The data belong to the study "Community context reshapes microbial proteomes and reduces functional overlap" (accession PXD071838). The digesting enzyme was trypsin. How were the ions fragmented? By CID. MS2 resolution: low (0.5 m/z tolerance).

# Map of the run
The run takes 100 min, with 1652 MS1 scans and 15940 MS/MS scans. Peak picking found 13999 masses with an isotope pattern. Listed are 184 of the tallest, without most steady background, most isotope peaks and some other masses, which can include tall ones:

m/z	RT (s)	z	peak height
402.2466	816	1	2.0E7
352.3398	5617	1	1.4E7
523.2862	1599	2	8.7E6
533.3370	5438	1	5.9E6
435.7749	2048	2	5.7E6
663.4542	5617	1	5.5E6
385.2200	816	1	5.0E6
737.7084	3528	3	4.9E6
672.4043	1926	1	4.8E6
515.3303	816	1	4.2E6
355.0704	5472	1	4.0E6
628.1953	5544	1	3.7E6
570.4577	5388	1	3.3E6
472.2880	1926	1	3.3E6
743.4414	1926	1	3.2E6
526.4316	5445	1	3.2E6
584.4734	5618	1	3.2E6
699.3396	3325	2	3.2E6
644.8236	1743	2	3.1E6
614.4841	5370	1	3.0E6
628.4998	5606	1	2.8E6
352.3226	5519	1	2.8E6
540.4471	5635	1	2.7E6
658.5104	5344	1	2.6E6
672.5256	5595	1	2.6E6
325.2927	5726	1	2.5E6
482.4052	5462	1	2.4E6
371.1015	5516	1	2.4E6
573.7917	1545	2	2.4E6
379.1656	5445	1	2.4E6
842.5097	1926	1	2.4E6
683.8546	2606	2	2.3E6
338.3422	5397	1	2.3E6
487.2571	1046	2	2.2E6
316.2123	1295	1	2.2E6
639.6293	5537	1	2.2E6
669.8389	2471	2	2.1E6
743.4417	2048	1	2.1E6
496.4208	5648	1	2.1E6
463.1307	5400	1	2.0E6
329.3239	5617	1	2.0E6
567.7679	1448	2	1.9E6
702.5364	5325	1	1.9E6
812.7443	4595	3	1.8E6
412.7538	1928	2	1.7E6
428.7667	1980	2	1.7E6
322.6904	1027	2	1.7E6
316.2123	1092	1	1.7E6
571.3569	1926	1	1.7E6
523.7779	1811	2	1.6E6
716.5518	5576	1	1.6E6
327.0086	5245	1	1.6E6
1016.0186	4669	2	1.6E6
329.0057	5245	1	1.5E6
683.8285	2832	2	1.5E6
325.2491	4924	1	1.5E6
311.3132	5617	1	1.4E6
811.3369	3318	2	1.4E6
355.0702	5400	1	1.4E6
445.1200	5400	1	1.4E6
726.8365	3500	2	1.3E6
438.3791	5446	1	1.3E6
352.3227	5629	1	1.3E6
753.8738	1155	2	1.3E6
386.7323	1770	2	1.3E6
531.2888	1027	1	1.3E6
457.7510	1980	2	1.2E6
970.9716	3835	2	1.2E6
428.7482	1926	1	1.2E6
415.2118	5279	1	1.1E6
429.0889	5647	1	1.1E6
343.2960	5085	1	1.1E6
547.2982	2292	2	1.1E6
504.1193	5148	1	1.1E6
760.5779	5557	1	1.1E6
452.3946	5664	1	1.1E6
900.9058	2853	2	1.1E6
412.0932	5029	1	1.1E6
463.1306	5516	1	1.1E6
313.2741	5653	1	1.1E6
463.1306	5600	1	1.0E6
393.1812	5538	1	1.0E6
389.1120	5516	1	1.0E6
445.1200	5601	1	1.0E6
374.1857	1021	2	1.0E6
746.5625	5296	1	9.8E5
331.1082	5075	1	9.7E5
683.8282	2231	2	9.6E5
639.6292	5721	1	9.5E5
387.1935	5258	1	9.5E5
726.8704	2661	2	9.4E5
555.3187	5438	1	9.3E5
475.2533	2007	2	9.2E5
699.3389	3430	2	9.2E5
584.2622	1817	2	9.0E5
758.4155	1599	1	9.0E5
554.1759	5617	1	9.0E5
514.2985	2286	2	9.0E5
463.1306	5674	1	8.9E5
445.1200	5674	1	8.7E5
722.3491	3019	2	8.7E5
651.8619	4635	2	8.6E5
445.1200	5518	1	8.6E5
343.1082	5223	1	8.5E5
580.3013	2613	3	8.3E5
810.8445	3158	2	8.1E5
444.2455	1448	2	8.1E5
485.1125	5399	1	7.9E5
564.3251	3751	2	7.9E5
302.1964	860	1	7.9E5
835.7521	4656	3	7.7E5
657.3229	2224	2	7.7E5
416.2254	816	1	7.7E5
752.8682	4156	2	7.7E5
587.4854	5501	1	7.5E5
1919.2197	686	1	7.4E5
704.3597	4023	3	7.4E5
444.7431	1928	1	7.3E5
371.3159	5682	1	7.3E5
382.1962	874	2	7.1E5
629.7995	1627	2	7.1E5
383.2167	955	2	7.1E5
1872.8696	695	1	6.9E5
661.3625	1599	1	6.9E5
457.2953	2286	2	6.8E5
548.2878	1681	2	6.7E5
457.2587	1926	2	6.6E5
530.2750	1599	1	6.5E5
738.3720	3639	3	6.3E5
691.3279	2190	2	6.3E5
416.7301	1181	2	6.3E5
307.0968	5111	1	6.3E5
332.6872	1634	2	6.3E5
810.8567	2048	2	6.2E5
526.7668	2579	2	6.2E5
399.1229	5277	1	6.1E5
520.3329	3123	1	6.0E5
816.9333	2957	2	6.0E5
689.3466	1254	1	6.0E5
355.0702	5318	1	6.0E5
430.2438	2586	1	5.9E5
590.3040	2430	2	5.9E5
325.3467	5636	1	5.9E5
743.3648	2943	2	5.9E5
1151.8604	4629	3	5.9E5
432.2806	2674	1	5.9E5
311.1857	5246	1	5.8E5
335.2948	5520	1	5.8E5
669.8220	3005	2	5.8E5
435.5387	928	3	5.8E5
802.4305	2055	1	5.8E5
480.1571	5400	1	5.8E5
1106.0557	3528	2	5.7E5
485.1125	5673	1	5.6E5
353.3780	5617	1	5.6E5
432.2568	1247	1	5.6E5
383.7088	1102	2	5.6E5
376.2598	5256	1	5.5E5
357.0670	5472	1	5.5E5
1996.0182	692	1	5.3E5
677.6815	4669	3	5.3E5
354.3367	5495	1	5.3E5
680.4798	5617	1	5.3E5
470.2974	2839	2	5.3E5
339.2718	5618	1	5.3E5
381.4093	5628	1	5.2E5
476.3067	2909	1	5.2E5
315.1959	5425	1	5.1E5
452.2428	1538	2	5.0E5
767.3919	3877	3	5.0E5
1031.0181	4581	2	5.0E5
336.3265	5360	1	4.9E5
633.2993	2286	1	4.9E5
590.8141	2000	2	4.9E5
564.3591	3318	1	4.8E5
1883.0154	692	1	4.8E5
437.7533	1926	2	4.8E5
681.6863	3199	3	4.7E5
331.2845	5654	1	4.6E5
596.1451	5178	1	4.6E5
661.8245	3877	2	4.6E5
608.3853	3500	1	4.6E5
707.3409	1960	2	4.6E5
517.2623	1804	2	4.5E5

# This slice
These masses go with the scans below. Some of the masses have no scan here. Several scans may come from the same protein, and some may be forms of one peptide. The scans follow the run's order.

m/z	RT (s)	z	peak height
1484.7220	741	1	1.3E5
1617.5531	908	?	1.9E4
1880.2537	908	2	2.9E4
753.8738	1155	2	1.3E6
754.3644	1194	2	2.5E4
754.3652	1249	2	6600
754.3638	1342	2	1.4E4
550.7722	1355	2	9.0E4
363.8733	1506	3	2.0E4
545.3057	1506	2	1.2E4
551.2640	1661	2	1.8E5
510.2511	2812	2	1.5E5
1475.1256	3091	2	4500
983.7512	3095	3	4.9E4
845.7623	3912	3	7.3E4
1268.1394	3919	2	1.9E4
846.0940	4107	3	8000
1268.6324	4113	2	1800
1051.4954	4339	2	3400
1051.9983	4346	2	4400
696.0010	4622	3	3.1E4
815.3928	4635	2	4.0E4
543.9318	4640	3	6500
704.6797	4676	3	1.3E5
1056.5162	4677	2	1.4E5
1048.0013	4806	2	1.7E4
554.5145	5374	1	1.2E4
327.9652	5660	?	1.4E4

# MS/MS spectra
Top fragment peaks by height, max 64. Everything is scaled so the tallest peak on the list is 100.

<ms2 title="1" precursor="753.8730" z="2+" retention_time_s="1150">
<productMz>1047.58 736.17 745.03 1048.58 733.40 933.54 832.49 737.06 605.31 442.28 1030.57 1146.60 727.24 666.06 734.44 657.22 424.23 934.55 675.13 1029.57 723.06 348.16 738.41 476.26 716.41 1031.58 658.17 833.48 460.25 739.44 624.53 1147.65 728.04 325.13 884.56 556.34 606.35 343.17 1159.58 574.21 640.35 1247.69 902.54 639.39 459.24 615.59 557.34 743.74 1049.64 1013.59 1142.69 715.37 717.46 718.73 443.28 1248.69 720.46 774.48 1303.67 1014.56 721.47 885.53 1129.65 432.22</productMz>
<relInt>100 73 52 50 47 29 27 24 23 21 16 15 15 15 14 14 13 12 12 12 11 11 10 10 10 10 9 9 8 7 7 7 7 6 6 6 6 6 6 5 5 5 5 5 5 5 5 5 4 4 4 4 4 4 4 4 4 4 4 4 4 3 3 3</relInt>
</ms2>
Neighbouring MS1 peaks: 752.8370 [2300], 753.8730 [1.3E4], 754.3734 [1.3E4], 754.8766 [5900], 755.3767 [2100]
Proposed sequence: TGTTVNTVQEQGSGK
Certainty: 99%
Peaks accounted for:
b4-H2O 343.17
y4 348.16
a5 432.22
b5-H2O 442.28
y5-NH3 459.24
b5 460.25
y5 476.26
b6-H2O 556.34
b6 574.21
y6 605.31
y6 M+1 606.35
y12(2+) 624.53
y13-H2O(2+) 666.06
y13(2+) 675.13
y7-H2O 715.37
y7-NH3 716.41
y7-NH3 M+1 717.46
y7 733.40
y7 M+1 734.44
precursor-H2O(2+) 745.03
b8 774.48
y8 832.49
y8 M+1 833.48
b9-H2O 884.56
b9 902.54
y9 933.54
y9 M+1 934.55
b10-H2O 1013.59
y10-H2O 1029.57
y10-NH3 1030.57
y10 1047.58
y10 M+1 1048.58
y11-NH3 1129.65
b11-NH3 1142.69
y11 1146.60
y11 M+1 1147.65
b11 1159.58
y12 1247.69
y12 M+1 1248.69
b13 1303.67

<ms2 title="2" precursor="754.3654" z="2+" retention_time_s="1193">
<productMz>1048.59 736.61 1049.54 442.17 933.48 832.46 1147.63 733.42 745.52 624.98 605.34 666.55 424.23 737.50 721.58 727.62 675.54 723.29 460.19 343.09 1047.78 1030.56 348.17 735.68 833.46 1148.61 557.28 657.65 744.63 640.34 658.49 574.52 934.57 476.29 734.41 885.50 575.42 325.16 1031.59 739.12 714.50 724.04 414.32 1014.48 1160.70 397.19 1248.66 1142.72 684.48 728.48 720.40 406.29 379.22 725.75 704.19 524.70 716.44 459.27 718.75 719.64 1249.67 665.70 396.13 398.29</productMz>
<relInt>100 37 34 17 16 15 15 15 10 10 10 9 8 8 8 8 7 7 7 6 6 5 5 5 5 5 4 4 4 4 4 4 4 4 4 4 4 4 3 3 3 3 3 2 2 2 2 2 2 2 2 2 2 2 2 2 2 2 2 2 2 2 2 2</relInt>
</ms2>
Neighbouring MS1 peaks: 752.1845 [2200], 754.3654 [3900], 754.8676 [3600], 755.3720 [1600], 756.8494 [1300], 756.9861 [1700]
Against scan 1, the neutral mass is about 0.98 Da heavier. The peaks in common include that scan's y4, y5, y6, y7, y8, y9, y12(2+) and y13(2+).
Proposed sequence: TGTTVN[Deamidated]TVQEQGSGK
Certainty: 95%
Alternative assignments: TGTTVNTVQ[Deamidated]EQGSGK (prob. 5%)
Peaks accounted for (top candidate):
y4 348.17
b5-H2O 442.17
b5 460.19
y5 476.29
b6-H2O 557.28
y6 605.34
y12(2+) 624.98
y13-H2O(2+) 666.55
y13(2+) 675.54
y7 733.42
y7 M+1 734.41
precursor-H2O(2+) 745.52
y8 832.46
y8 M+1 833.46
b9-H2O 885.50
y9 933.48
y9 M+1 934.57
b10-H2O 1014.48
y10-H2O 1030.56
y10 1048.59
y10 M+1 1049.54
b11-H2O 1142.72
y11 1147.63
y11 M+1 1148.61
b11 1160.70
y12 1248.66
y12 M+1 1249.67

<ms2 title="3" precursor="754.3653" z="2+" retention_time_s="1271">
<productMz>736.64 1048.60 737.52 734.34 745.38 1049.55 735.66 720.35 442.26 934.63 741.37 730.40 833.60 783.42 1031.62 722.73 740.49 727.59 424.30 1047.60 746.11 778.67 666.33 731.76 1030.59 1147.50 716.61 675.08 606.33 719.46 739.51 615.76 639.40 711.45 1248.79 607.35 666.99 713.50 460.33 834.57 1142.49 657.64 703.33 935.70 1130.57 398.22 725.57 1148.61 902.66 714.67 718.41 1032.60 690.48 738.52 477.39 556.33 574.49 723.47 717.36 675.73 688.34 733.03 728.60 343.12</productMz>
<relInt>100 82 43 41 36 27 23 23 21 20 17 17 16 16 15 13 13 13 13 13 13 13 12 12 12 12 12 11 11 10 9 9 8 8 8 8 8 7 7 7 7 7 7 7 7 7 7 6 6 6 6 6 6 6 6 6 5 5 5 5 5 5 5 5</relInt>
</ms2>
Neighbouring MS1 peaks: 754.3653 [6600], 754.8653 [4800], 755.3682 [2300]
The same precursor as scan 2. A modification may sit on another residue here, which would move the fragments between the two sites. Recurring here: that scan's y10, y11 and y12.
Proposed sequence: TGTTVNTVQEQ[Deamidated]GSGK
Certainty: 90%
Peaks accounted for:
b4-H2O 343.12
b5-H2O 442.26
y5 477.39
b6-H2O 556.33
y6 606.33
y7-NH3 717.36
y7 734.34
precursor-H2O(2+) 745.38
y8 833.60
y8 M+1 834.57
b9 902.66
y9 934.63
y9 M+1 935.70
y10-H2O 1030.59
b10 1031.62
b10 M+1 1032.60
y10 1048.60
y10 M+1 1049.55
y11-NH3 1130.57
b11-H2O 1142.49
y11 1147.50
y11 M+1 1148.61
y12 1248.79

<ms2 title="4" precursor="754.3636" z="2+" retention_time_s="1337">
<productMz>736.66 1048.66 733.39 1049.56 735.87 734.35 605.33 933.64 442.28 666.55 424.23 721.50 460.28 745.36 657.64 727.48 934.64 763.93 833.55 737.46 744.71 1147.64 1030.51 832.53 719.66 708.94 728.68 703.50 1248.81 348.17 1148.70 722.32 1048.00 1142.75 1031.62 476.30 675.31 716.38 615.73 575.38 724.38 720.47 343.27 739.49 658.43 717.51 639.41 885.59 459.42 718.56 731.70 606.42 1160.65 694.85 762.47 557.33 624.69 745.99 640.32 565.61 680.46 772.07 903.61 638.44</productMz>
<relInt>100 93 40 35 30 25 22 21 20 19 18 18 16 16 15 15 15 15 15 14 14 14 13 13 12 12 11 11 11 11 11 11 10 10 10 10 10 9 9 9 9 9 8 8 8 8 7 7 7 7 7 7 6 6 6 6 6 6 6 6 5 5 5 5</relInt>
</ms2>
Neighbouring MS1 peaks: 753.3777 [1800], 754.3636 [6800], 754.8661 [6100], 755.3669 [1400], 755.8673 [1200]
Same precursor as scan 3. A modification may sit on another residue here, which would move the fragments between the two sites. Shared peaks include scan 3's y10, y11 and y12.
Proposed sequence: TGTTVN[Deamidated]TVQEQGSGK
Certainty: 65%
Alternative assignments: TGTTVNTVQ[Deamidated]EQGSGK (prob. 30%)
Peaks accounted for (top candidate):
b4-H2O 343.27
y4 348.17
b5-H2O 442.28
y5-NH3 459.42
b5 460.28
y5 476.30
b6-H2O 557.33
b6 575.38
y6 605.33
y6 M+1 606.42
y7-NH3 716.38
y7 733.39
precursor-H2O(2+) 745.36
y8 832.53
b9-H2O 885.59
b9 903.61
y9 933.64
y9 M+1 934.64
y10-H2O 1030.51
y10-H2O M+1 1031.62
y10 1048.66
y10 M+1 1049.56
y11 1147.64
y11 M+1 1148.70
b11 1160.65
y12 1248.81

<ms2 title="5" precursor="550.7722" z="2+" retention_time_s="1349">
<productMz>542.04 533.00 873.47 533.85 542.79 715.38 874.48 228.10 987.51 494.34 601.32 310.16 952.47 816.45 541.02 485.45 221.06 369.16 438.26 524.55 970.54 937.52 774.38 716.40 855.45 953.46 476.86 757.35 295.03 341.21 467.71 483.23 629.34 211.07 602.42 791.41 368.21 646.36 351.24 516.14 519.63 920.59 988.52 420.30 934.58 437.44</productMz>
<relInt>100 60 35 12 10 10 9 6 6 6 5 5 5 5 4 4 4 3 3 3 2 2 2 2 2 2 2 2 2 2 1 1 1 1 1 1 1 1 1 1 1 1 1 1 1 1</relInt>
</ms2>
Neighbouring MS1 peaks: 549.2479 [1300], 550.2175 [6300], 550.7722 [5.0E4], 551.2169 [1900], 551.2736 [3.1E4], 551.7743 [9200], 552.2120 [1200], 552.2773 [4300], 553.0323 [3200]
Proposed sequence: INGTNYQYK
Certainty: 99%
Peaks accounted for:
b2 228.10
y2 310.16
b4-NH3 369.16
y3 438.26
y8-H2O(2+) 485.45
y8(2+) 494.34
precursor-H2O(2+) 542.04
y4 601.32
y4 M+1 602.42
y5 715.38
y5 M+1 716.40
b7-NH3 774.38
b7 791.41
y6 816.45
y7-H2O 855.45
y7 873.47
y7 M+1 874.48
b8-NH3 937.52
y8-NH3 970.54
y8 987.51
y8 M+1 988.52

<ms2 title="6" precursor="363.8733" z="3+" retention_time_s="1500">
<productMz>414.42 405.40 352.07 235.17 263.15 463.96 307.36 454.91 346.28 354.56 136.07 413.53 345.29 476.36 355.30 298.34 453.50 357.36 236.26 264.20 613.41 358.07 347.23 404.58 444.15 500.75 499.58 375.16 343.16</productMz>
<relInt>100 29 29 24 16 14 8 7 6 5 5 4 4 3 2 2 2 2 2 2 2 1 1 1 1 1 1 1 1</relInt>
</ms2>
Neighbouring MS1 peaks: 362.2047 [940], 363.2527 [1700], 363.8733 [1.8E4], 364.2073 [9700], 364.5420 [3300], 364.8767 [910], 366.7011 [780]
Proposed sequence: YVTIHTVTR
Certainty: 99%
Peaks accounted for:
a2 235.17
b2 263.15
y5-H2O(2+) 298.34
y5(2+) 307.36
b3-H2O 346.28
y7-H2O(2+) 405.40
y7(2+) 414.42
y8-H2O(2+) 454.91
y8(2+) 463.96
y4 476.36

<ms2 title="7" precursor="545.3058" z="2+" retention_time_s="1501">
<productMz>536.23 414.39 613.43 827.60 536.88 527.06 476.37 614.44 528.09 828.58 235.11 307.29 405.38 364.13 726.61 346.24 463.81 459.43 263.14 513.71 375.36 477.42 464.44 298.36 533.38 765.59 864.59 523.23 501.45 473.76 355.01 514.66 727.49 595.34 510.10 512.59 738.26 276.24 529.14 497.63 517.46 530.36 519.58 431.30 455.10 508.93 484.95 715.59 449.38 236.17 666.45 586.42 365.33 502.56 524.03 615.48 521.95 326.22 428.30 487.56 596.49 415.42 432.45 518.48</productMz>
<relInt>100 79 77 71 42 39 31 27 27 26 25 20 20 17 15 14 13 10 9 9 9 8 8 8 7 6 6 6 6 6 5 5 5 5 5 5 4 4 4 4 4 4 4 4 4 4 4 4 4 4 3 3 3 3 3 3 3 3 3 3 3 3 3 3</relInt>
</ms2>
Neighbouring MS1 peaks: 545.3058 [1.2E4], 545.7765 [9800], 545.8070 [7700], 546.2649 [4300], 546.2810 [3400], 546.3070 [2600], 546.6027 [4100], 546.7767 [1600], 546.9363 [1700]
The same neutral mass as scan 6, at another charge and at about the same time. Shared peaks include scan 6's b2, y4, y5(2+), y7(2+) and y8(2+).
Proposed sequence: YVTIHTVTR
Certainty: 99%
Peaks accounted for:
a2 235.11
b2 263.14
y2 276.24
y5(2+) 307.29
b3-H2O 346.24
y6(2+) or b3 364.13
y3 375.36
y7-H2O(2+) 405.38
y7(2+) 414.39
b4-H2O or y4-NH3 459.43
y8(2+) 463.81
y4 476.37
precursor-H2O(2+) 536.23
a5 586.42
y5-H2O 595.34
y5 613.43
b5 614.44
b5 M+1 615.48
b6 715.59
y6 726.61
y6 M+1 727.49
y7 827.60
y7 M+1 828.58

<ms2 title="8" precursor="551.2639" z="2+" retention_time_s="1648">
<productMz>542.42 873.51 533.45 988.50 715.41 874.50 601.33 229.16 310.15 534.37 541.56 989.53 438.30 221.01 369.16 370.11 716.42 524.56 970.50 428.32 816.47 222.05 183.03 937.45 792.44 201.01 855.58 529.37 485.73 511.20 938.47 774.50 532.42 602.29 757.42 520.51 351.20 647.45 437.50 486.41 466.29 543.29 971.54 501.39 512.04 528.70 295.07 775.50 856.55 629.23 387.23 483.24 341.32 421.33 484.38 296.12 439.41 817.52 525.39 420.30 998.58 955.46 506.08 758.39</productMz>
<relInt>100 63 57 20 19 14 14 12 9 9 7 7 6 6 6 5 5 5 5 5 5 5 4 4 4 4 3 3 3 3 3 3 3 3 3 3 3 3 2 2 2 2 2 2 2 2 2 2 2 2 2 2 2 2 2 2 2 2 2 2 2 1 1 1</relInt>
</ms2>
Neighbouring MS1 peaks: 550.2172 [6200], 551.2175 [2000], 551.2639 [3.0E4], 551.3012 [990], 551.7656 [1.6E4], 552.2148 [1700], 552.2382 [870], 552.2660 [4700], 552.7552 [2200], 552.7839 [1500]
Relative to scan 5, the neutral mass is about 0.98 Da heavier. Recurring here: that scan's y2, y3, y4, y5, y6 and y7.
Proposed sequence: IN[Deamidated]GTNYQYK
Certainty: 99%
Peaks accounted for:
b2 229.16
y2 310.15
b4-H2O 369.16
b4 387.23
y3 438.30
y3 M+1 439.41
b5-H2O 483.24
b5 501.39
precursor-H2O(2+) 542.42
y4 601.33
y4 M+1 602.29
y5 715.41
y5 M+1 716.42
b7 792.44
y6 816.47
y6 M+1 817.52
y7 873.51
y7 M+1 874.50
b8-H2O 937.45
b8 955.46
y8-H2O 970.50
y8 988.50
y8 M+1 989.53

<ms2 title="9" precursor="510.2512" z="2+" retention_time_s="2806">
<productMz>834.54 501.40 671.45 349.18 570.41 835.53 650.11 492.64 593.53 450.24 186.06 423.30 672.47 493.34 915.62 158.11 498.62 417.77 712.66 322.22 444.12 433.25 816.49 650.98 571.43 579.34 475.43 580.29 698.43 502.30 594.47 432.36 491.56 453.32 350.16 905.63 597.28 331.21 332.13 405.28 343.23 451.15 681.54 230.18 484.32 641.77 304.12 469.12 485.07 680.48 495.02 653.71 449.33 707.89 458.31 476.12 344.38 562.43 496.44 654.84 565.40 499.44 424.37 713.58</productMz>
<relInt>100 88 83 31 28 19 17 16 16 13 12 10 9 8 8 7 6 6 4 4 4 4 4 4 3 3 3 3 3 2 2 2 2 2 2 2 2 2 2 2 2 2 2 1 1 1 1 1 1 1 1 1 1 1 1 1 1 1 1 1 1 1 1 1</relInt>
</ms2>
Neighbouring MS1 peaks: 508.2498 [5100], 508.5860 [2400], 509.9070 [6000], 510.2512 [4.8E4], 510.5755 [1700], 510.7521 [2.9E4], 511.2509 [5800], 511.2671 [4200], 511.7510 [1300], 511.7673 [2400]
Proposed sequence: NAYTFTFR
Certainty: 99%
Peaks accounted for:
b2 186.06
y2 322.22
b3 349.18
b3 M+1 350.16
y6(2+) 417.77
y3 423.30
y3 M+1 424.37
b4-H2O 432.36
b4-NH3 433.25
b4 450.24
b4 M+1 451.15
y7(2+) 453.32
precursor-H2O(2+) 501.40
y4 570.41
y4 M+1 571.43
b5-H2O 579.34
y5 671.45
y5 M+1 672.47
b6 698.43
y6-H2O 816.49
y6 834.54
y6 M+1 835.53

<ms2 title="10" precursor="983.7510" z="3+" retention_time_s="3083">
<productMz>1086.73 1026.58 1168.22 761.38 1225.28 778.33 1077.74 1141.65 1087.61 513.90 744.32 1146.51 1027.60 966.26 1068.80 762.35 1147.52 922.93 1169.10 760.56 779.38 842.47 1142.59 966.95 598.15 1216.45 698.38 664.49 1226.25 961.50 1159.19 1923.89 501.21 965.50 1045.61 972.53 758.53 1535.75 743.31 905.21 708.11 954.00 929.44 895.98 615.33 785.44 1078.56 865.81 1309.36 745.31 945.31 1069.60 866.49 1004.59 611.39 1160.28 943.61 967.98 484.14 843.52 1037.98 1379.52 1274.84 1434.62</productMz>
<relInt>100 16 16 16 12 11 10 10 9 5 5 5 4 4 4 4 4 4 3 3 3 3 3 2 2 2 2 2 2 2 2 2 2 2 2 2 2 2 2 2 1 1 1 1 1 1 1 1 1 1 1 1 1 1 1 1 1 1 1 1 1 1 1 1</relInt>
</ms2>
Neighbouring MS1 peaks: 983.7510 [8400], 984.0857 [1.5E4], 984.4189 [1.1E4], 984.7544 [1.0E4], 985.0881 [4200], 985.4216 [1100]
Proposed sequence: GDDNVNYPETNNTTSWDPSGSSTYTAR
Certainty: 99%
Peaks accounted for:
b5 501.21
y10(2+) 513.90
b6-NH3 598.15
y12(2+) 664.49
y6 698.38
b7-NH3 761.38
b7-NH3 M+1 762.35
b7 778.33
b7 M+1 779.38
y8 842.47
y8 M+1 843.52
y17(2+) 922.93
y10 1026.58
y10 M+1 1027.60
y20-H2O(2+) 1077.74
y20(2+) 1086.73
y11 1141.65
y11 M+1 1142.59
y21-H2O(2+) 1159.19
y21(2+) 1168.22
y22(2+) 1225.28
b13 1434.62
b17 1923.89

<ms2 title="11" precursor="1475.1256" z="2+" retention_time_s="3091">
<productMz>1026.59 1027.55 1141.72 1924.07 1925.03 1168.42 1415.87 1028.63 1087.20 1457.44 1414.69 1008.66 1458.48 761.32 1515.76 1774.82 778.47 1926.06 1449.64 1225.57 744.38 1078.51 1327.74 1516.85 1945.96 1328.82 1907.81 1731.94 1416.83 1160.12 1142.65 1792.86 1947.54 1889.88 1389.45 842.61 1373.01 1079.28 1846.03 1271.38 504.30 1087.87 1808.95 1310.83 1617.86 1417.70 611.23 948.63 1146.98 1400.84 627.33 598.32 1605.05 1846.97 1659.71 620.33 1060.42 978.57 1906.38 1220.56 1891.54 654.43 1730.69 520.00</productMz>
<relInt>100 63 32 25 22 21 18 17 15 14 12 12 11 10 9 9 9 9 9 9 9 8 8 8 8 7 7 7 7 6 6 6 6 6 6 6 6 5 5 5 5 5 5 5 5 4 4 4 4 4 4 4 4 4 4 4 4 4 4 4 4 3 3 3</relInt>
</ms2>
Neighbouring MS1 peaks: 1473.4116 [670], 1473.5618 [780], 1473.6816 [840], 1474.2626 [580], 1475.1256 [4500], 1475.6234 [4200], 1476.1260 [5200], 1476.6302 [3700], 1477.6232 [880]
Same neutral mass as scan 10, in a different charge state and at about the same time. Shared peaks include scan 10's b7, b17, y8, y10, y11 and y21(2+).
Proposed sequence: GDDNVNYPETNNTTSWDPSGSSTYTAR
Certainty: 90%
Peaks accounted for:
b6-NH3 598.32
b7-NH3 761.32
b7 778.47
y8 842.61
y10-H2O 1008.66
y10 1026.59
y10 M+1 1027.55
y11 1141.72
y11 M+1 1142.65
y21(2+) 1168.42
y12 1327.74
y12 M+1 1328.82
y25(2+) 1389.45
y13 1414.69
y14 1515.76
y14 M+1 1516.85
b16 1808.95
b17 1924.07
b17 M+1 1925.03
y18 1945.96

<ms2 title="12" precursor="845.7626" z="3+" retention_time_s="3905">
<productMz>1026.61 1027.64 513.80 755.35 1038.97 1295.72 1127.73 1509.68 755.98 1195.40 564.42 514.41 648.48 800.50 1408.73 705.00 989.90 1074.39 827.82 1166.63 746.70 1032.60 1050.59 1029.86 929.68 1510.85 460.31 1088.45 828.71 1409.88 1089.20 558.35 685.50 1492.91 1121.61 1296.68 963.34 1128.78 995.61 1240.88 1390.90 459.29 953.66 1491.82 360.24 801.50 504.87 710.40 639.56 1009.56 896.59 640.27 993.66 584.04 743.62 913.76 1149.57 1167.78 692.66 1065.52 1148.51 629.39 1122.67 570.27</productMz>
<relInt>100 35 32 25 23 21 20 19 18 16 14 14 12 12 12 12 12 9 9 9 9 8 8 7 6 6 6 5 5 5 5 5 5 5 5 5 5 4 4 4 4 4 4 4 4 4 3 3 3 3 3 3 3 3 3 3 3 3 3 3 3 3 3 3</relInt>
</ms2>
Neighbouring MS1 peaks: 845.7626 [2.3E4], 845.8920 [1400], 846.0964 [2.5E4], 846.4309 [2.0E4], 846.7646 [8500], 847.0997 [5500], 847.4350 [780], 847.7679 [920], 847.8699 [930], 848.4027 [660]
Proposed sequence: GFALASYDQNVEITPEGNAVVNVK
Certainty: 99%
Peaks accounted for:
y3 360.24
y4 459.29
b5 460.31
y10(2+) 513.80
y5 558.35
y11(2+) 564.42
y6 629.39
b12(2+) 648.48
y13(2+) 685.50
b13(2+) 705.00
b7 710.40
y7 743.62
b14-H2O(2+) 746.70
b14(2+) 755.35
y8 800.50
y8 M+1 801.50
y17(2+) 913.76
y9 929.68
b19(2+) 989.90
y10-NH3 1009.56
y10 1026.61
y10 M+1 1027.64
b20(2+) or y19(2+) 1038.97
b10-NH3 1050.59
y20(2+) 1074.39
y21-H2O(2+) 1121.61
y11 1127.73
y11 M+1 1128.78
b11-H2O 1148.51
b11-NH3 1149.57
b11 1166.63
b11 M+1 1167.78
b23(2+) 1195.40
y12 1240.88
b12 1295.72
b12 M+1 1296.68
b13 1408.73
b13 M+1 1409.88
b14-H2O 1491.82
b14 1509.68
b14 M+1 1510.85

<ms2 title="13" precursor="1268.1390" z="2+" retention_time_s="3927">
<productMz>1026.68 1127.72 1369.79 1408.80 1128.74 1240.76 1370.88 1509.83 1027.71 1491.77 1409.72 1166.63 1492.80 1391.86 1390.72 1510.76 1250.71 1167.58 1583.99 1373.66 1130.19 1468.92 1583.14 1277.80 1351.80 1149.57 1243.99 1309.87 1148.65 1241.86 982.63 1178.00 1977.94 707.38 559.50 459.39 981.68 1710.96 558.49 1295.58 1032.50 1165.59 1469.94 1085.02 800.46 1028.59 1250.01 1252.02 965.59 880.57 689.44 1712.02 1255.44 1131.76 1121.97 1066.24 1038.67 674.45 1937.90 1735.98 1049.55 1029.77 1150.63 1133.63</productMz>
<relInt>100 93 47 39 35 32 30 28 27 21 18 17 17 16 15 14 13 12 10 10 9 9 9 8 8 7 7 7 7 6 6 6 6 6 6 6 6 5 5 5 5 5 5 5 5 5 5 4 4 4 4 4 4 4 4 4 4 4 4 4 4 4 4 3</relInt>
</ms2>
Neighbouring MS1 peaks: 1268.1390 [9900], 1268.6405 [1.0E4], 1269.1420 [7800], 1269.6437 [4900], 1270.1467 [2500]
Same neutral mass as scan 12, at another charge and at about the same time. Shared peaks include that scan's b13, b14, y4, y5, y8, y10, y11 and y12.
Proposed sequence: GFALASYDQNVEITPEGNAVVNVK
Certainty: 99%
Peaks accounted for:
y4 459.39
y5 558.49
y8 800.46
y10 1026.68
y10 M+1 1027.71
y19(2+) 1038.67
b10-H2O 1049.55
y11 1127.72
y11 M+1 1128.74
b11-H2O 1148.65
b11-NH3 1149.57
b11-NH3 M+1 1150.63
b11 1166.63
b11 M+1 1167.58
y12 1240.76
y12 M+1 1241.86
b12-H2O 1277.80
b12 1295.58
y13-H2O 1351.80
y13 1369.79
y13 M+1 1370.88
b13-H2O 1390.72
b13-NH3 1391.86
b13 1408.80
b13 M+1 1409.72
y14 1468.92
y14 M+1 1469.94
b14-H2O 1491.77
b14 1509.83
b14 M+1 1510.76
y15 1583.14
y15 M+1 1583.99
y16 1710.96
y16 M+1 1712.02
b16 1735.98
b19 1977.94

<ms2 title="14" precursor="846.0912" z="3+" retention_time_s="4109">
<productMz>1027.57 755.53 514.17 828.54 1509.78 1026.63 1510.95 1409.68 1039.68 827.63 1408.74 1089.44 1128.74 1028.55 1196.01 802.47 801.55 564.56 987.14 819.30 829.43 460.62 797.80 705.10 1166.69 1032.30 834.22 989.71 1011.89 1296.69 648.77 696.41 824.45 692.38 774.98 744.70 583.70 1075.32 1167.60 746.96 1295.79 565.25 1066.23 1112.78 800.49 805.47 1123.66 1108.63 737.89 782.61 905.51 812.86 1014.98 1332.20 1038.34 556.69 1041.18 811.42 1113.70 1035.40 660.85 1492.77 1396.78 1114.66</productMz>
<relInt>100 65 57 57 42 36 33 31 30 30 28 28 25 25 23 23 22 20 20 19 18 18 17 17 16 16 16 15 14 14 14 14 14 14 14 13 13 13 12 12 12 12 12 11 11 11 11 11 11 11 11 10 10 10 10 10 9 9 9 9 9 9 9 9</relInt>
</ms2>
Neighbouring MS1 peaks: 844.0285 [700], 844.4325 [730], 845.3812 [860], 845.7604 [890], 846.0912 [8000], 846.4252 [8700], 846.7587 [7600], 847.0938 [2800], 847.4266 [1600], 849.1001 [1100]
Against scan 12, this peptide measures about 0.99 Da heavier. Recurring here: that scan's b12, b12(2+), b13, b13(2+), b14, b14(2+) and y10(2+).
Proposed sequence: GFALASYDQNVEITPEGN[Deamidated]AVVNVK
Certainty: 70%
Alternative assignments: GFALASYDQNVEITPEGNAVVN[Deamidated]VK (prob. 10%)
Peaks accounted for (top candidate):
y10(2+) 514.17
b12(2+) 648.77
b7-H2O 692.38
b13(2+) 705.10
y7 744.70
b14(2+) 755.53
y8 801.55
y10 1027.57
y10 M+1 1028.55
b21(2+) 1089.44
y11 1128.74
b11 or y22(2+) 1166.69
b23(2+) 1196.01
b12 1295.79
b13 1408.74
b13 M+1 1409.68
b14 1509.78
b14 M+1 1510.95

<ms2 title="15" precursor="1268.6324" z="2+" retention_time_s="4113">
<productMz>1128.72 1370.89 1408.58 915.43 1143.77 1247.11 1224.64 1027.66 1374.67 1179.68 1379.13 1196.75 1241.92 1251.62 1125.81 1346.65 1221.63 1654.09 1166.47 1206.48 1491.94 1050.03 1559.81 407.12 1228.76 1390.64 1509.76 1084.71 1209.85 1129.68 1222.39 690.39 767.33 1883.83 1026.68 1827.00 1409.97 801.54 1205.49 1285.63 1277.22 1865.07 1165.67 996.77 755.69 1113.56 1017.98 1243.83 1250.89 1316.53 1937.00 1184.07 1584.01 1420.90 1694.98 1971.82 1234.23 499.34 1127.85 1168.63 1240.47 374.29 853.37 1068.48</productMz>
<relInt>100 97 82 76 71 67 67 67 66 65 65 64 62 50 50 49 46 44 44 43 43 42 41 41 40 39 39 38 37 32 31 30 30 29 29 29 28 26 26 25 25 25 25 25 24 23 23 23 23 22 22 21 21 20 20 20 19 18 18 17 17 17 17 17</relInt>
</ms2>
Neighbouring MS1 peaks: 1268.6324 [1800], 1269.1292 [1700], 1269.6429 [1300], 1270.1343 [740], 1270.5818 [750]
Proposed sequence: GFALASYDQNVEITPEGNAVVN[Deamidated]VK
Certainty: 45%
Alternative assignments: GFALASYDQNVEITPEGN[Deamidated]AVVNVK (prob. 40%)
Peaks accounted for (top candidate):
y8 801.54
y10 1027.66
y11 1128.72
y11 M+1 1129.68
b11 1166.47
y23(2+) 1240.47
y12 1241.92
y13 1370.89
b13 1408.58
b14 1509.76
y15 1584.01
y16-NH3 1694.98
y17 1827.00

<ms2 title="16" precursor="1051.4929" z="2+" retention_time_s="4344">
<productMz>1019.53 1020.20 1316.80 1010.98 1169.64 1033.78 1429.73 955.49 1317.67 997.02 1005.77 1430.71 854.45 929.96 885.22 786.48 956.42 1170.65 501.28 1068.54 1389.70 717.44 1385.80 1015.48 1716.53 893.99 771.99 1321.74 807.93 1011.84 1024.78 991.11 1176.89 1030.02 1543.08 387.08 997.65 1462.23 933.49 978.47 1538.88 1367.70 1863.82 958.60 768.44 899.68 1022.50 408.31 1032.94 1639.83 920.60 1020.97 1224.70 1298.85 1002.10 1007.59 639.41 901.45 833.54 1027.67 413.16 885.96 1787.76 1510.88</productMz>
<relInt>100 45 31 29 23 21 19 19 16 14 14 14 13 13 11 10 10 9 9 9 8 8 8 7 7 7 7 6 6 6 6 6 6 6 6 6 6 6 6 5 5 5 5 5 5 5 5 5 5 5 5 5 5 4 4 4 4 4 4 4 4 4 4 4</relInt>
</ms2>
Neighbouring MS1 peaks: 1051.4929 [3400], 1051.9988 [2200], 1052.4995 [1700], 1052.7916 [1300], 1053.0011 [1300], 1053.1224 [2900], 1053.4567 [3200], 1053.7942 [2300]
Proposed sequence: M[Oxidation]PAEDIIFTLTHTDNPDR
Certainty: 99%
Peaks accounted for:
y4 501.28
y6 717.44
b7-H2O 768.44
y13(2+) 771.99
b7 786.48
y7 854.45
y15-H2O(2+) 885.22
y15(2+) 893.99
b8 933.49
y8 955.49
y8 M+1 956.42
y9 1068.54
y10 1169.64
y10 M+1 1170.65
y11 1316.80
y11 M+1 1317.67
b12-H2O 1367.70
b12 1385.80
y12 1429.73
y12 M+1 1430.71
y14-H2O 1639.83

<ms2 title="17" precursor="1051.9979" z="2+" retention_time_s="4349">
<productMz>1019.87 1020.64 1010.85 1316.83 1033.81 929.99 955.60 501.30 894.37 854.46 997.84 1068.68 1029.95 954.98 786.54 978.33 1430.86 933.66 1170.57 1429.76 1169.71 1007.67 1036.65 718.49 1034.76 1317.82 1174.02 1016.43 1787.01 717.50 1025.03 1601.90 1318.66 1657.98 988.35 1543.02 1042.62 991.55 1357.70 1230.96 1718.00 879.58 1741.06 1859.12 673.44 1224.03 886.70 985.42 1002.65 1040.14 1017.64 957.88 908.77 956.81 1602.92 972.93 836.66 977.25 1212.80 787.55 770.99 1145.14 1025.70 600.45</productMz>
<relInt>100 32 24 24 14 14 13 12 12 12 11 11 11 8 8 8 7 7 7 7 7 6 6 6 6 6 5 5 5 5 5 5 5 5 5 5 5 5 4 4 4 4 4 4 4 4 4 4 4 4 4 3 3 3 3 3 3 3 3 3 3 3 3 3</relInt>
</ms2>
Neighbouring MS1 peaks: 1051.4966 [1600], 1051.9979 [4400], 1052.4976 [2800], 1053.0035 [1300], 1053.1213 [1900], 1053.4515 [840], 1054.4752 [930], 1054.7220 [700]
Proposed sequence: M[Oxidation]PAEDIIFTLTHTDNPDR selected as M+1
Certainty: 99%
Peaks accounted for:
y4 501.30
b6 673.44
y6 717.50
b7 786.54
b7 M+1 787.55
y7-H2O 836.66
y7 854.46
y15(2+) 894.37
b8 933.66
y8 955.60
y17(2+) 978.33
precursor-H2O(2+) 1042.62
y9 1068.68
y10 1169.71
y11 1316.83
y11 M+1 1317.82
y12 1429.76
y12 M+1 1430.86
y13 1543.02
b14 1601.90
b14 M+1 1602.92
y14 1657.98
y15 1787.01

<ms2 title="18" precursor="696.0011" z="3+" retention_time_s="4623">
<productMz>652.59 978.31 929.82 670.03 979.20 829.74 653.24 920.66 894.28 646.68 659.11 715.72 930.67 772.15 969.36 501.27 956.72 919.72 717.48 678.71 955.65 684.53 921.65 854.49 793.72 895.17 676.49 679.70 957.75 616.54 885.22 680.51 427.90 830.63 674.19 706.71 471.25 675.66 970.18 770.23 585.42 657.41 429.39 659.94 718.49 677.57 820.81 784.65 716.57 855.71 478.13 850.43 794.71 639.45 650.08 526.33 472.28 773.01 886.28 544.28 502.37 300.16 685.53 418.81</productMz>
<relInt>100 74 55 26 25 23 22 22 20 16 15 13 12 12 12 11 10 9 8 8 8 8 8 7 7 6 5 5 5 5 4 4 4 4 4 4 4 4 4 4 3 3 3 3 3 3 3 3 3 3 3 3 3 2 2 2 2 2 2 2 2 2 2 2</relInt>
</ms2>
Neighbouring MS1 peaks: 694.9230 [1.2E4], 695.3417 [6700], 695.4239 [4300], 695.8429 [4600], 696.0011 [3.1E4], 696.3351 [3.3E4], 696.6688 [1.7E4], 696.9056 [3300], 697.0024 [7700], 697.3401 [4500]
Against scan 16, this peptide measures about 15.99 Da lighter. Shared peaks include that scan's y4, y6, y7, y8, y13(2+) and y15(2+).
Proposed sequence: MPAEDIIFTLTHTDNPDR
Certainty: 99%
Peaks accounted for:
b3 300.16
b4 429.39
y4 501.27
y4 M+1 502.37
b5 544.28
y10(2+) 585.42
y17(3+) 652.59
b6 657.41
y11(2+) 659.11
y12(2+) 715.72
y6 717.48
y6 M+1 718.49
y13(2+) 772.15
y14(2+) 829.74
y7 854.49
y15(2+) 894.28
y16-H2O(2+) 920.66
y16(2+) 929.82
y8 955.65
b17(2+) 956.72
y17(2+) 978.31

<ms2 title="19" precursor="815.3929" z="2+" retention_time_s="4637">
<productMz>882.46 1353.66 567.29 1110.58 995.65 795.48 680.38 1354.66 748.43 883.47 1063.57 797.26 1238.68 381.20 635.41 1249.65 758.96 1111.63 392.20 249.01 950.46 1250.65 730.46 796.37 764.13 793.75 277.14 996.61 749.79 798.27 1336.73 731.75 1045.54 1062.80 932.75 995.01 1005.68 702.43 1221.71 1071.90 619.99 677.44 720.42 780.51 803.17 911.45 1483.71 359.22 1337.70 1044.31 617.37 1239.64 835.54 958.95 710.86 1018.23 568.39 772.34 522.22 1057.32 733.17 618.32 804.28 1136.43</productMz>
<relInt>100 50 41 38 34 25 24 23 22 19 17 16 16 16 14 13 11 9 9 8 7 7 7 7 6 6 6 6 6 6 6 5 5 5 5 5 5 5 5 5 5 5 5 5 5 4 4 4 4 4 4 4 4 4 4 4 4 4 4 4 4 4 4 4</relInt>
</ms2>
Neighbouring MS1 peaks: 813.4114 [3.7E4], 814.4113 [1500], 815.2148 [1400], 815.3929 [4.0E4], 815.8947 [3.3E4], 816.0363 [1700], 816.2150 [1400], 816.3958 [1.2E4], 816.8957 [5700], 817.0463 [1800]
Proposed sequence: LYDQDISDIWSFK
Certainty: 99%
Peaks accounted for:
y3 381.20
b3 392.20
y4 567.29
y4 M+1 568.39
b5-H2O 617.37
y10(2+) 619.99
b5 635.41
y11(2+) 677.44
y5 680.38
a6 720.42
b6-H2O 730.46
b6 748.43
y12(2+) 758.96
y6 795.48
y6 M+1 796.37
b7 835.54
y7 882.46
y7 M+1 883.47
b8 950.46
y8 995.65
y8 M+1 996.61
b9-H2O 1045.54
b9 1063.57
y9 1110.58
y9 M+1 1111.63
y10 1238.68
y10 M+1 1239.64
b10 1249.65
b10 M+1 1250.65
y11 1353.66
y11 M+1 1354.66
b12 1483.71

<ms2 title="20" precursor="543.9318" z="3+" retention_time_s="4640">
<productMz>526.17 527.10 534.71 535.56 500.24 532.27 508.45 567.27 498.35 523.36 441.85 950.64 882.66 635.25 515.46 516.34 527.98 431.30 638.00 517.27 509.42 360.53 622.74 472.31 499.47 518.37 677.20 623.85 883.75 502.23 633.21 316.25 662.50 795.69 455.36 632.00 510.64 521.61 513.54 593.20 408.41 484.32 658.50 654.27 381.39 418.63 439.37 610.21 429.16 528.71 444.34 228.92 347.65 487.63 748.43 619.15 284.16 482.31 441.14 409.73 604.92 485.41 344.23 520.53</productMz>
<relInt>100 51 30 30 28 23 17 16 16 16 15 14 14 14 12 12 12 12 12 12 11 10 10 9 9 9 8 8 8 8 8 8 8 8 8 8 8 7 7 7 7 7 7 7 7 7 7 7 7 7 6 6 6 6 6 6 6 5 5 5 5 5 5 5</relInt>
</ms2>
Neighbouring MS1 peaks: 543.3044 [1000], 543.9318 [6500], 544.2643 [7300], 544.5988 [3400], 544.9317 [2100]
Same neutral mass as scan 19, in a different charge state and at about the same time. Shared peaks include that scan's b5, b6, b8, y3, y4 and y7.
Proposed sequence: LYDQDISDIWSFK
Certainty: 90%
Peaks accounted for:
y3 381.39
y7(2+) 441.85
y8(2+) 498.35
b4-H2O 502.23
b9-H2O(2+) 523.36
b9(2+) 532.27
y4 567.27
b5 635.25
y5-H2O 662.50
b6 748.43
y7 882.66
y7 M+1 883.75
b8 950.64

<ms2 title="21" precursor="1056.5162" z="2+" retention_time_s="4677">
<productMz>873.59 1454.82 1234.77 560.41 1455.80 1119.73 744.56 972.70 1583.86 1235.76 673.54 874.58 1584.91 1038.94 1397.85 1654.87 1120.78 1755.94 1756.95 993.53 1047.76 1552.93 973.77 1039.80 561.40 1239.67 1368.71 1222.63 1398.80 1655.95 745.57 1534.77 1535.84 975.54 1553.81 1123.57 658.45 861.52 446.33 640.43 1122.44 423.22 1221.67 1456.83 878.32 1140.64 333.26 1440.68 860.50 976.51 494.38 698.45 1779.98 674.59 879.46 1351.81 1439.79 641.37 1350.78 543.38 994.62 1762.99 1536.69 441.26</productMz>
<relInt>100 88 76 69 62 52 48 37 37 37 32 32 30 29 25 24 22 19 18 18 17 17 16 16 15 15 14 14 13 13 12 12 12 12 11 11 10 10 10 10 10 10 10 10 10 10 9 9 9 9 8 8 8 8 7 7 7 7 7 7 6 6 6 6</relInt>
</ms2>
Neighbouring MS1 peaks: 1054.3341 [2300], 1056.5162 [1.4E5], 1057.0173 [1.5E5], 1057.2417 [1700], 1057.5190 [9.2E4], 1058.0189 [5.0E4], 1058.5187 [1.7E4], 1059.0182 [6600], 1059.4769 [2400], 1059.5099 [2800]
Proposed sequence: QDITAEGYDFVEAINLTGR
Certainty: 99%
Peaks accounted for:
y3 333.26
b4-NH3 441.26
y4 446.33
y5-NH3 543.38
y5 560.41
y5 M+1 561.40
b6-H2O 640.43
b6 658.45
y6 673.54
y6 M+1 674.59
b7-NH3 698.45
y7 744.56
y7 M+1 745.57
b8-H2O 860.50
b8-NH3 861.52
y8 873.59
y8 M+1 874.58
y9 972.70
y9 M+1 973.77
b9-H2O 975.54
b9 993.53
b9 M+1 994.62
precursor-H2O(2+) 1047.76
y10 1119.73
y10 M+1 1120.78
b10-NH3 1123.57
b10 1140.64
b11-H2O 1221.67
b11-NH3 1222.63
y11 1234.77
y11 M+1 1235.76
b11 1239.67
b12-H2O 1350.78
b12-NH3 1351.81
b12 1368.71
y12 1397.85
y12 M+1 1398.80
b13 1439.79
y13 1454.82
y13 M+1 1455.80
b14-H2O 1534.77
b14 1552.93
b14 M+1 1553.81
y14 1583.86
y14 M+1 1584.91
y15 1654.87
y15 M+1 1655.95
y16 1755.94
y16 M+1 1756.95
b16-NH3 1762.99
b16 1779.98

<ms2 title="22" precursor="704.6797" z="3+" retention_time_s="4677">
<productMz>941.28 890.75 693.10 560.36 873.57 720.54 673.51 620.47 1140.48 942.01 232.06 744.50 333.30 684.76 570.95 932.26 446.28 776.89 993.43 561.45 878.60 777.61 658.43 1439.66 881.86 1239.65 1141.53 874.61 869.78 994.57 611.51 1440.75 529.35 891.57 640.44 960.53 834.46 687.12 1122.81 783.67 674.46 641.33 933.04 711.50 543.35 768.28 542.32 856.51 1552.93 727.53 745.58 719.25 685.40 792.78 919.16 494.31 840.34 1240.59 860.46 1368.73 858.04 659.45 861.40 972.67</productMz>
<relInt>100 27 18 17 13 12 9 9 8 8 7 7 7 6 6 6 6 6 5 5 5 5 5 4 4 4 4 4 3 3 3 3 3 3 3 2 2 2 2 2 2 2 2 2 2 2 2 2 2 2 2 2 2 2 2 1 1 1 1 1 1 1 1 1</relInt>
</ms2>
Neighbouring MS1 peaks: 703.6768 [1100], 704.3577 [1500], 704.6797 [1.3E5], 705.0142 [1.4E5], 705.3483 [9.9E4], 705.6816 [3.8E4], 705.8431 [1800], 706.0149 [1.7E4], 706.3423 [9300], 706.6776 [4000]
Same neutral mass as scan 21, at another charge and at about the same time. Shared peaks include scan 21's b13, y3, y4, y5, y6, y7, y8 and y9.
Proposed sequence: QDITAEGYDFVEAINLTGR
Certainty: 99%
Peaks accounted for:
y2 232.06
y3 333.30
y4 446.28
b5 529.35
y5 560.36
y5 M+1 561.45
b10(2+) 570.95
b11-H2O(2+) 611.51
b11(2+) 620.47
b6-H2O 640.44
b6 658.43
b6 M+1 659.45
y6 673.51
y6 M+1 674.46
b12(2+) 684.76
b13(2+) 720.54
y7 744.50
y7 M+1 745.58
b14(2+) 776.89
y8 873.57
y8 M+1 874.61
b16(2+) 890.75
b17(2+) 941.28
b18-H2O(2+) 960.53
y9 972.67
b9 993.43
b9 M+1 994.57
b10 1140.48
b10 M+1 1141.53
b11 1239.65
b11 M+1 1240.59
b12 1368.73
b13 1439.66
b13 M+1 1440.75

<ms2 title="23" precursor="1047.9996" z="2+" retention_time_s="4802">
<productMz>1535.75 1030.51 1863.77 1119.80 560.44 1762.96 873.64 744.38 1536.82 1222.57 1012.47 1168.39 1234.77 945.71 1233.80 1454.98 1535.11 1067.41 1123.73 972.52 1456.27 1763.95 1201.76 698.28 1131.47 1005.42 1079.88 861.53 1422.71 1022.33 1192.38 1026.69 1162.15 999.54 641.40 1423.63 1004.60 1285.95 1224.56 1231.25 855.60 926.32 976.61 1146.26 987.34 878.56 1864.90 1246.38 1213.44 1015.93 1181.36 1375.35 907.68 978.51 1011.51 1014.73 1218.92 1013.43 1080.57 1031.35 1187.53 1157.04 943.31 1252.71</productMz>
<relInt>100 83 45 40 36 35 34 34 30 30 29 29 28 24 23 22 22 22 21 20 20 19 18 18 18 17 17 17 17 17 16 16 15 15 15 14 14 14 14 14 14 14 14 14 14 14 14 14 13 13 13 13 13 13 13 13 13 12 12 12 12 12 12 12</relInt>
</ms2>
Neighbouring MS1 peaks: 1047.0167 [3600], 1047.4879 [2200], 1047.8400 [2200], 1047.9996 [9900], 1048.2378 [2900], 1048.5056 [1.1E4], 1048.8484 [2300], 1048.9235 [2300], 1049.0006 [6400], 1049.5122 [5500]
Compared with scan 22, this peptide measures about 17.03 Da lighter. Shared peaks include scan 22's y5, y7, y8 and y9. Shifted by that mass: scan 22's b6 to 641.40, b9 to 976.61, b10 to 1123.73, b11 to 1222.57, b13 to 1422.71.
Proposed sequence: [Gln->pyro-Glu]-QDITAEGYDFVEAINLTGR
Certainty: 99%
Peaks accounted for:
y5 560.44
b6 641.40
b7 698.28
y7 744.38
y8-H2O 855.60
b8 861.53
y8 873.64
y16(2+) 878.56
y9 972.52
b9 976.61
y10 1119.80
b10 1123.73
b11 1222.57
y11 1234.77
b13 1422.71
b13 M+1 1423.63
y13 1454.98
b14 1535.75
b14 M+1 1536.82
b16 1762.96
b16 M+1 1763.95
b17 1863.77
b17 M+1 1864.90

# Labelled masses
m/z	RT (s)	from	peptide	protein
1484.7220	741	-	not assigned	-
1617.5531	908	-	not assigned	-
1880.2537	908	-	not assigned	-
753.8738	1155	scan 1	TGTTVNTVQEQGSGK	Listeria/Bacterioides repeat-containing protein (A0A1M6DFM6)
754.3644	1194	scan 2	TGTTVN[Deamidated]TVQEQGSGK (site uncertain)	Listeria/Bacterioides repeat-containing protein (A0A1M6DFM6)
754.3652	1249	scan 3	TGTTVNTVQEQ[Deamidated]GSGK	Listeria/Bacterioides repeat-containing protein (A0A1M6DFM6)
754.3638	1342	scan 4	TGTTVN[Deamidated]TVQEQGSGK (site uncertain)	Listeria/Bacterioides repeat-containing protein (A0A1M6DFM6)
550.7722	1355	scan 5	INGTNYQYK	Listeria/Bacterioides repeat-containing protein (A0A1M6DFM6)
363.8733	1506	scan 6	YVTIHTVTR	Listeria/Bacterioides repeat-containing protein (A0A1M6DFM6)
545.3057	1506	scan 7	YVTIHTVTR	Listeria/Bacterioides repeat-containing protein (A0A1M6DFM6)
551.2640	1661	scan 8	IN[Deamidated]GTNYQYK	Listeria/Bacterioides repeat-containing protein (A0A1M6DFM6)
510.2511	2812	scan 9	NAYTFTFR	Listeria/Bacterioides repeat-containing protein (A0A1M6DFM6)
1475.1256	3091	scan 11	GDDNVNYPETNNTTSWDPSGSSTYTAR	Listeria/Bacterioides repeat-containing protein (A0A1M6DFM6)
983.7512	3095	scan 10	GDDNVNYPETNNTTSWDPSGSSTYTAR	Listeria/Bacterioides repeat-containing protein (A0A1M6DFM6)
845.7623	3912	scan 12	GFALASYDQNVEITPEGNAVVNVK	Listeria/Bacterioides repeat-containing protein (A0A1M6DFM6)
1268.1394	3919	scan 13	GFALASYDQNVEITPEGNAVVNVK	Listeria/Bacterioides repeat-containing protein (A0A1M6DFM6)
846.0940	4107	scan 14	GFALASYDQNVEITPEGN[Deamidated]AVVNVK (uncertain)	Listeria/Bacterioides repeat-containing protein (A0A1M6DFM6), if the peptide is right
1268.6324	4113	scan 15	GFALASYDQNVEITPEGNAVVN[Deamidated]VK (site uncertain)	Listeria/Bacterioides repeat-containing protein (A0A1M6DFM6)
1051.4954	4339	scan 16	M[Oxidation]PAEDIIFTLTHTDNPDR	Listeria/Bacterioides repeat-containing protein (A0A1M6DFM6)
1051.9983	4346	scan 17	M[Oxidation]PAEDIIFTLTHTDNPDR selected as M+1	Listeria/Bacterioides repeat-containing protein (A0A1M6DFM6)
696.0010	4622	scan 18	MPAEDIIFTLTHTDNPDR	Listeria/Bacterioides repeat-containing protein (A0A1M6DFM6)
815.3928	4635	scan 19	LYDQDISDIWSFK	Listeria/Bacterioides repeat-containing protein (A0A1M6DFM6)
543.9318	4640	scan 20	LYDQDISDIWSFK	Listeria/Bacterioides repeat-containing protein (A0A1M6DFM6)
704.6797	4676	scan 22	QDITAEGYDFVEAINLTGR	Listeria/Bacterioides repeat-containing protein (A0A1M6DFM6)
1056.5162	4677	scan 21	QDITAEGYDFVEAINLTGR	Listeria/Bacterioides repeat-containing protein (A0A1M6DFM6)
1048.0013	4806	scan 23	[Gln->pyro-Glu]-QDITAEGYDFVEAINLTGR	Listeria/Bacterioides repeat-containing protein (A0A1M6DFM6)
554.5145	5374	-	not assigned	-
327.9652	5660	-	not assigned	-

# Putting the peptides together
- Scans 1, 2, 3, 4, 5, 6, 7, 8, 9, 10, 11, 12, 13, 15, 16, 17, 18, 19, 20, 21, 22 and 23: 9 peptides of Listeria/Bacterioides repeat-containing protein (SAMN02745229_03511, A0A1M6DFM6, Butyrivibrio fibrisolvens). These scans cover residues 835-868, 874-906, 910-917, 924-972 and 979-996 of its 1639 residues. Scan 14 may belong here too.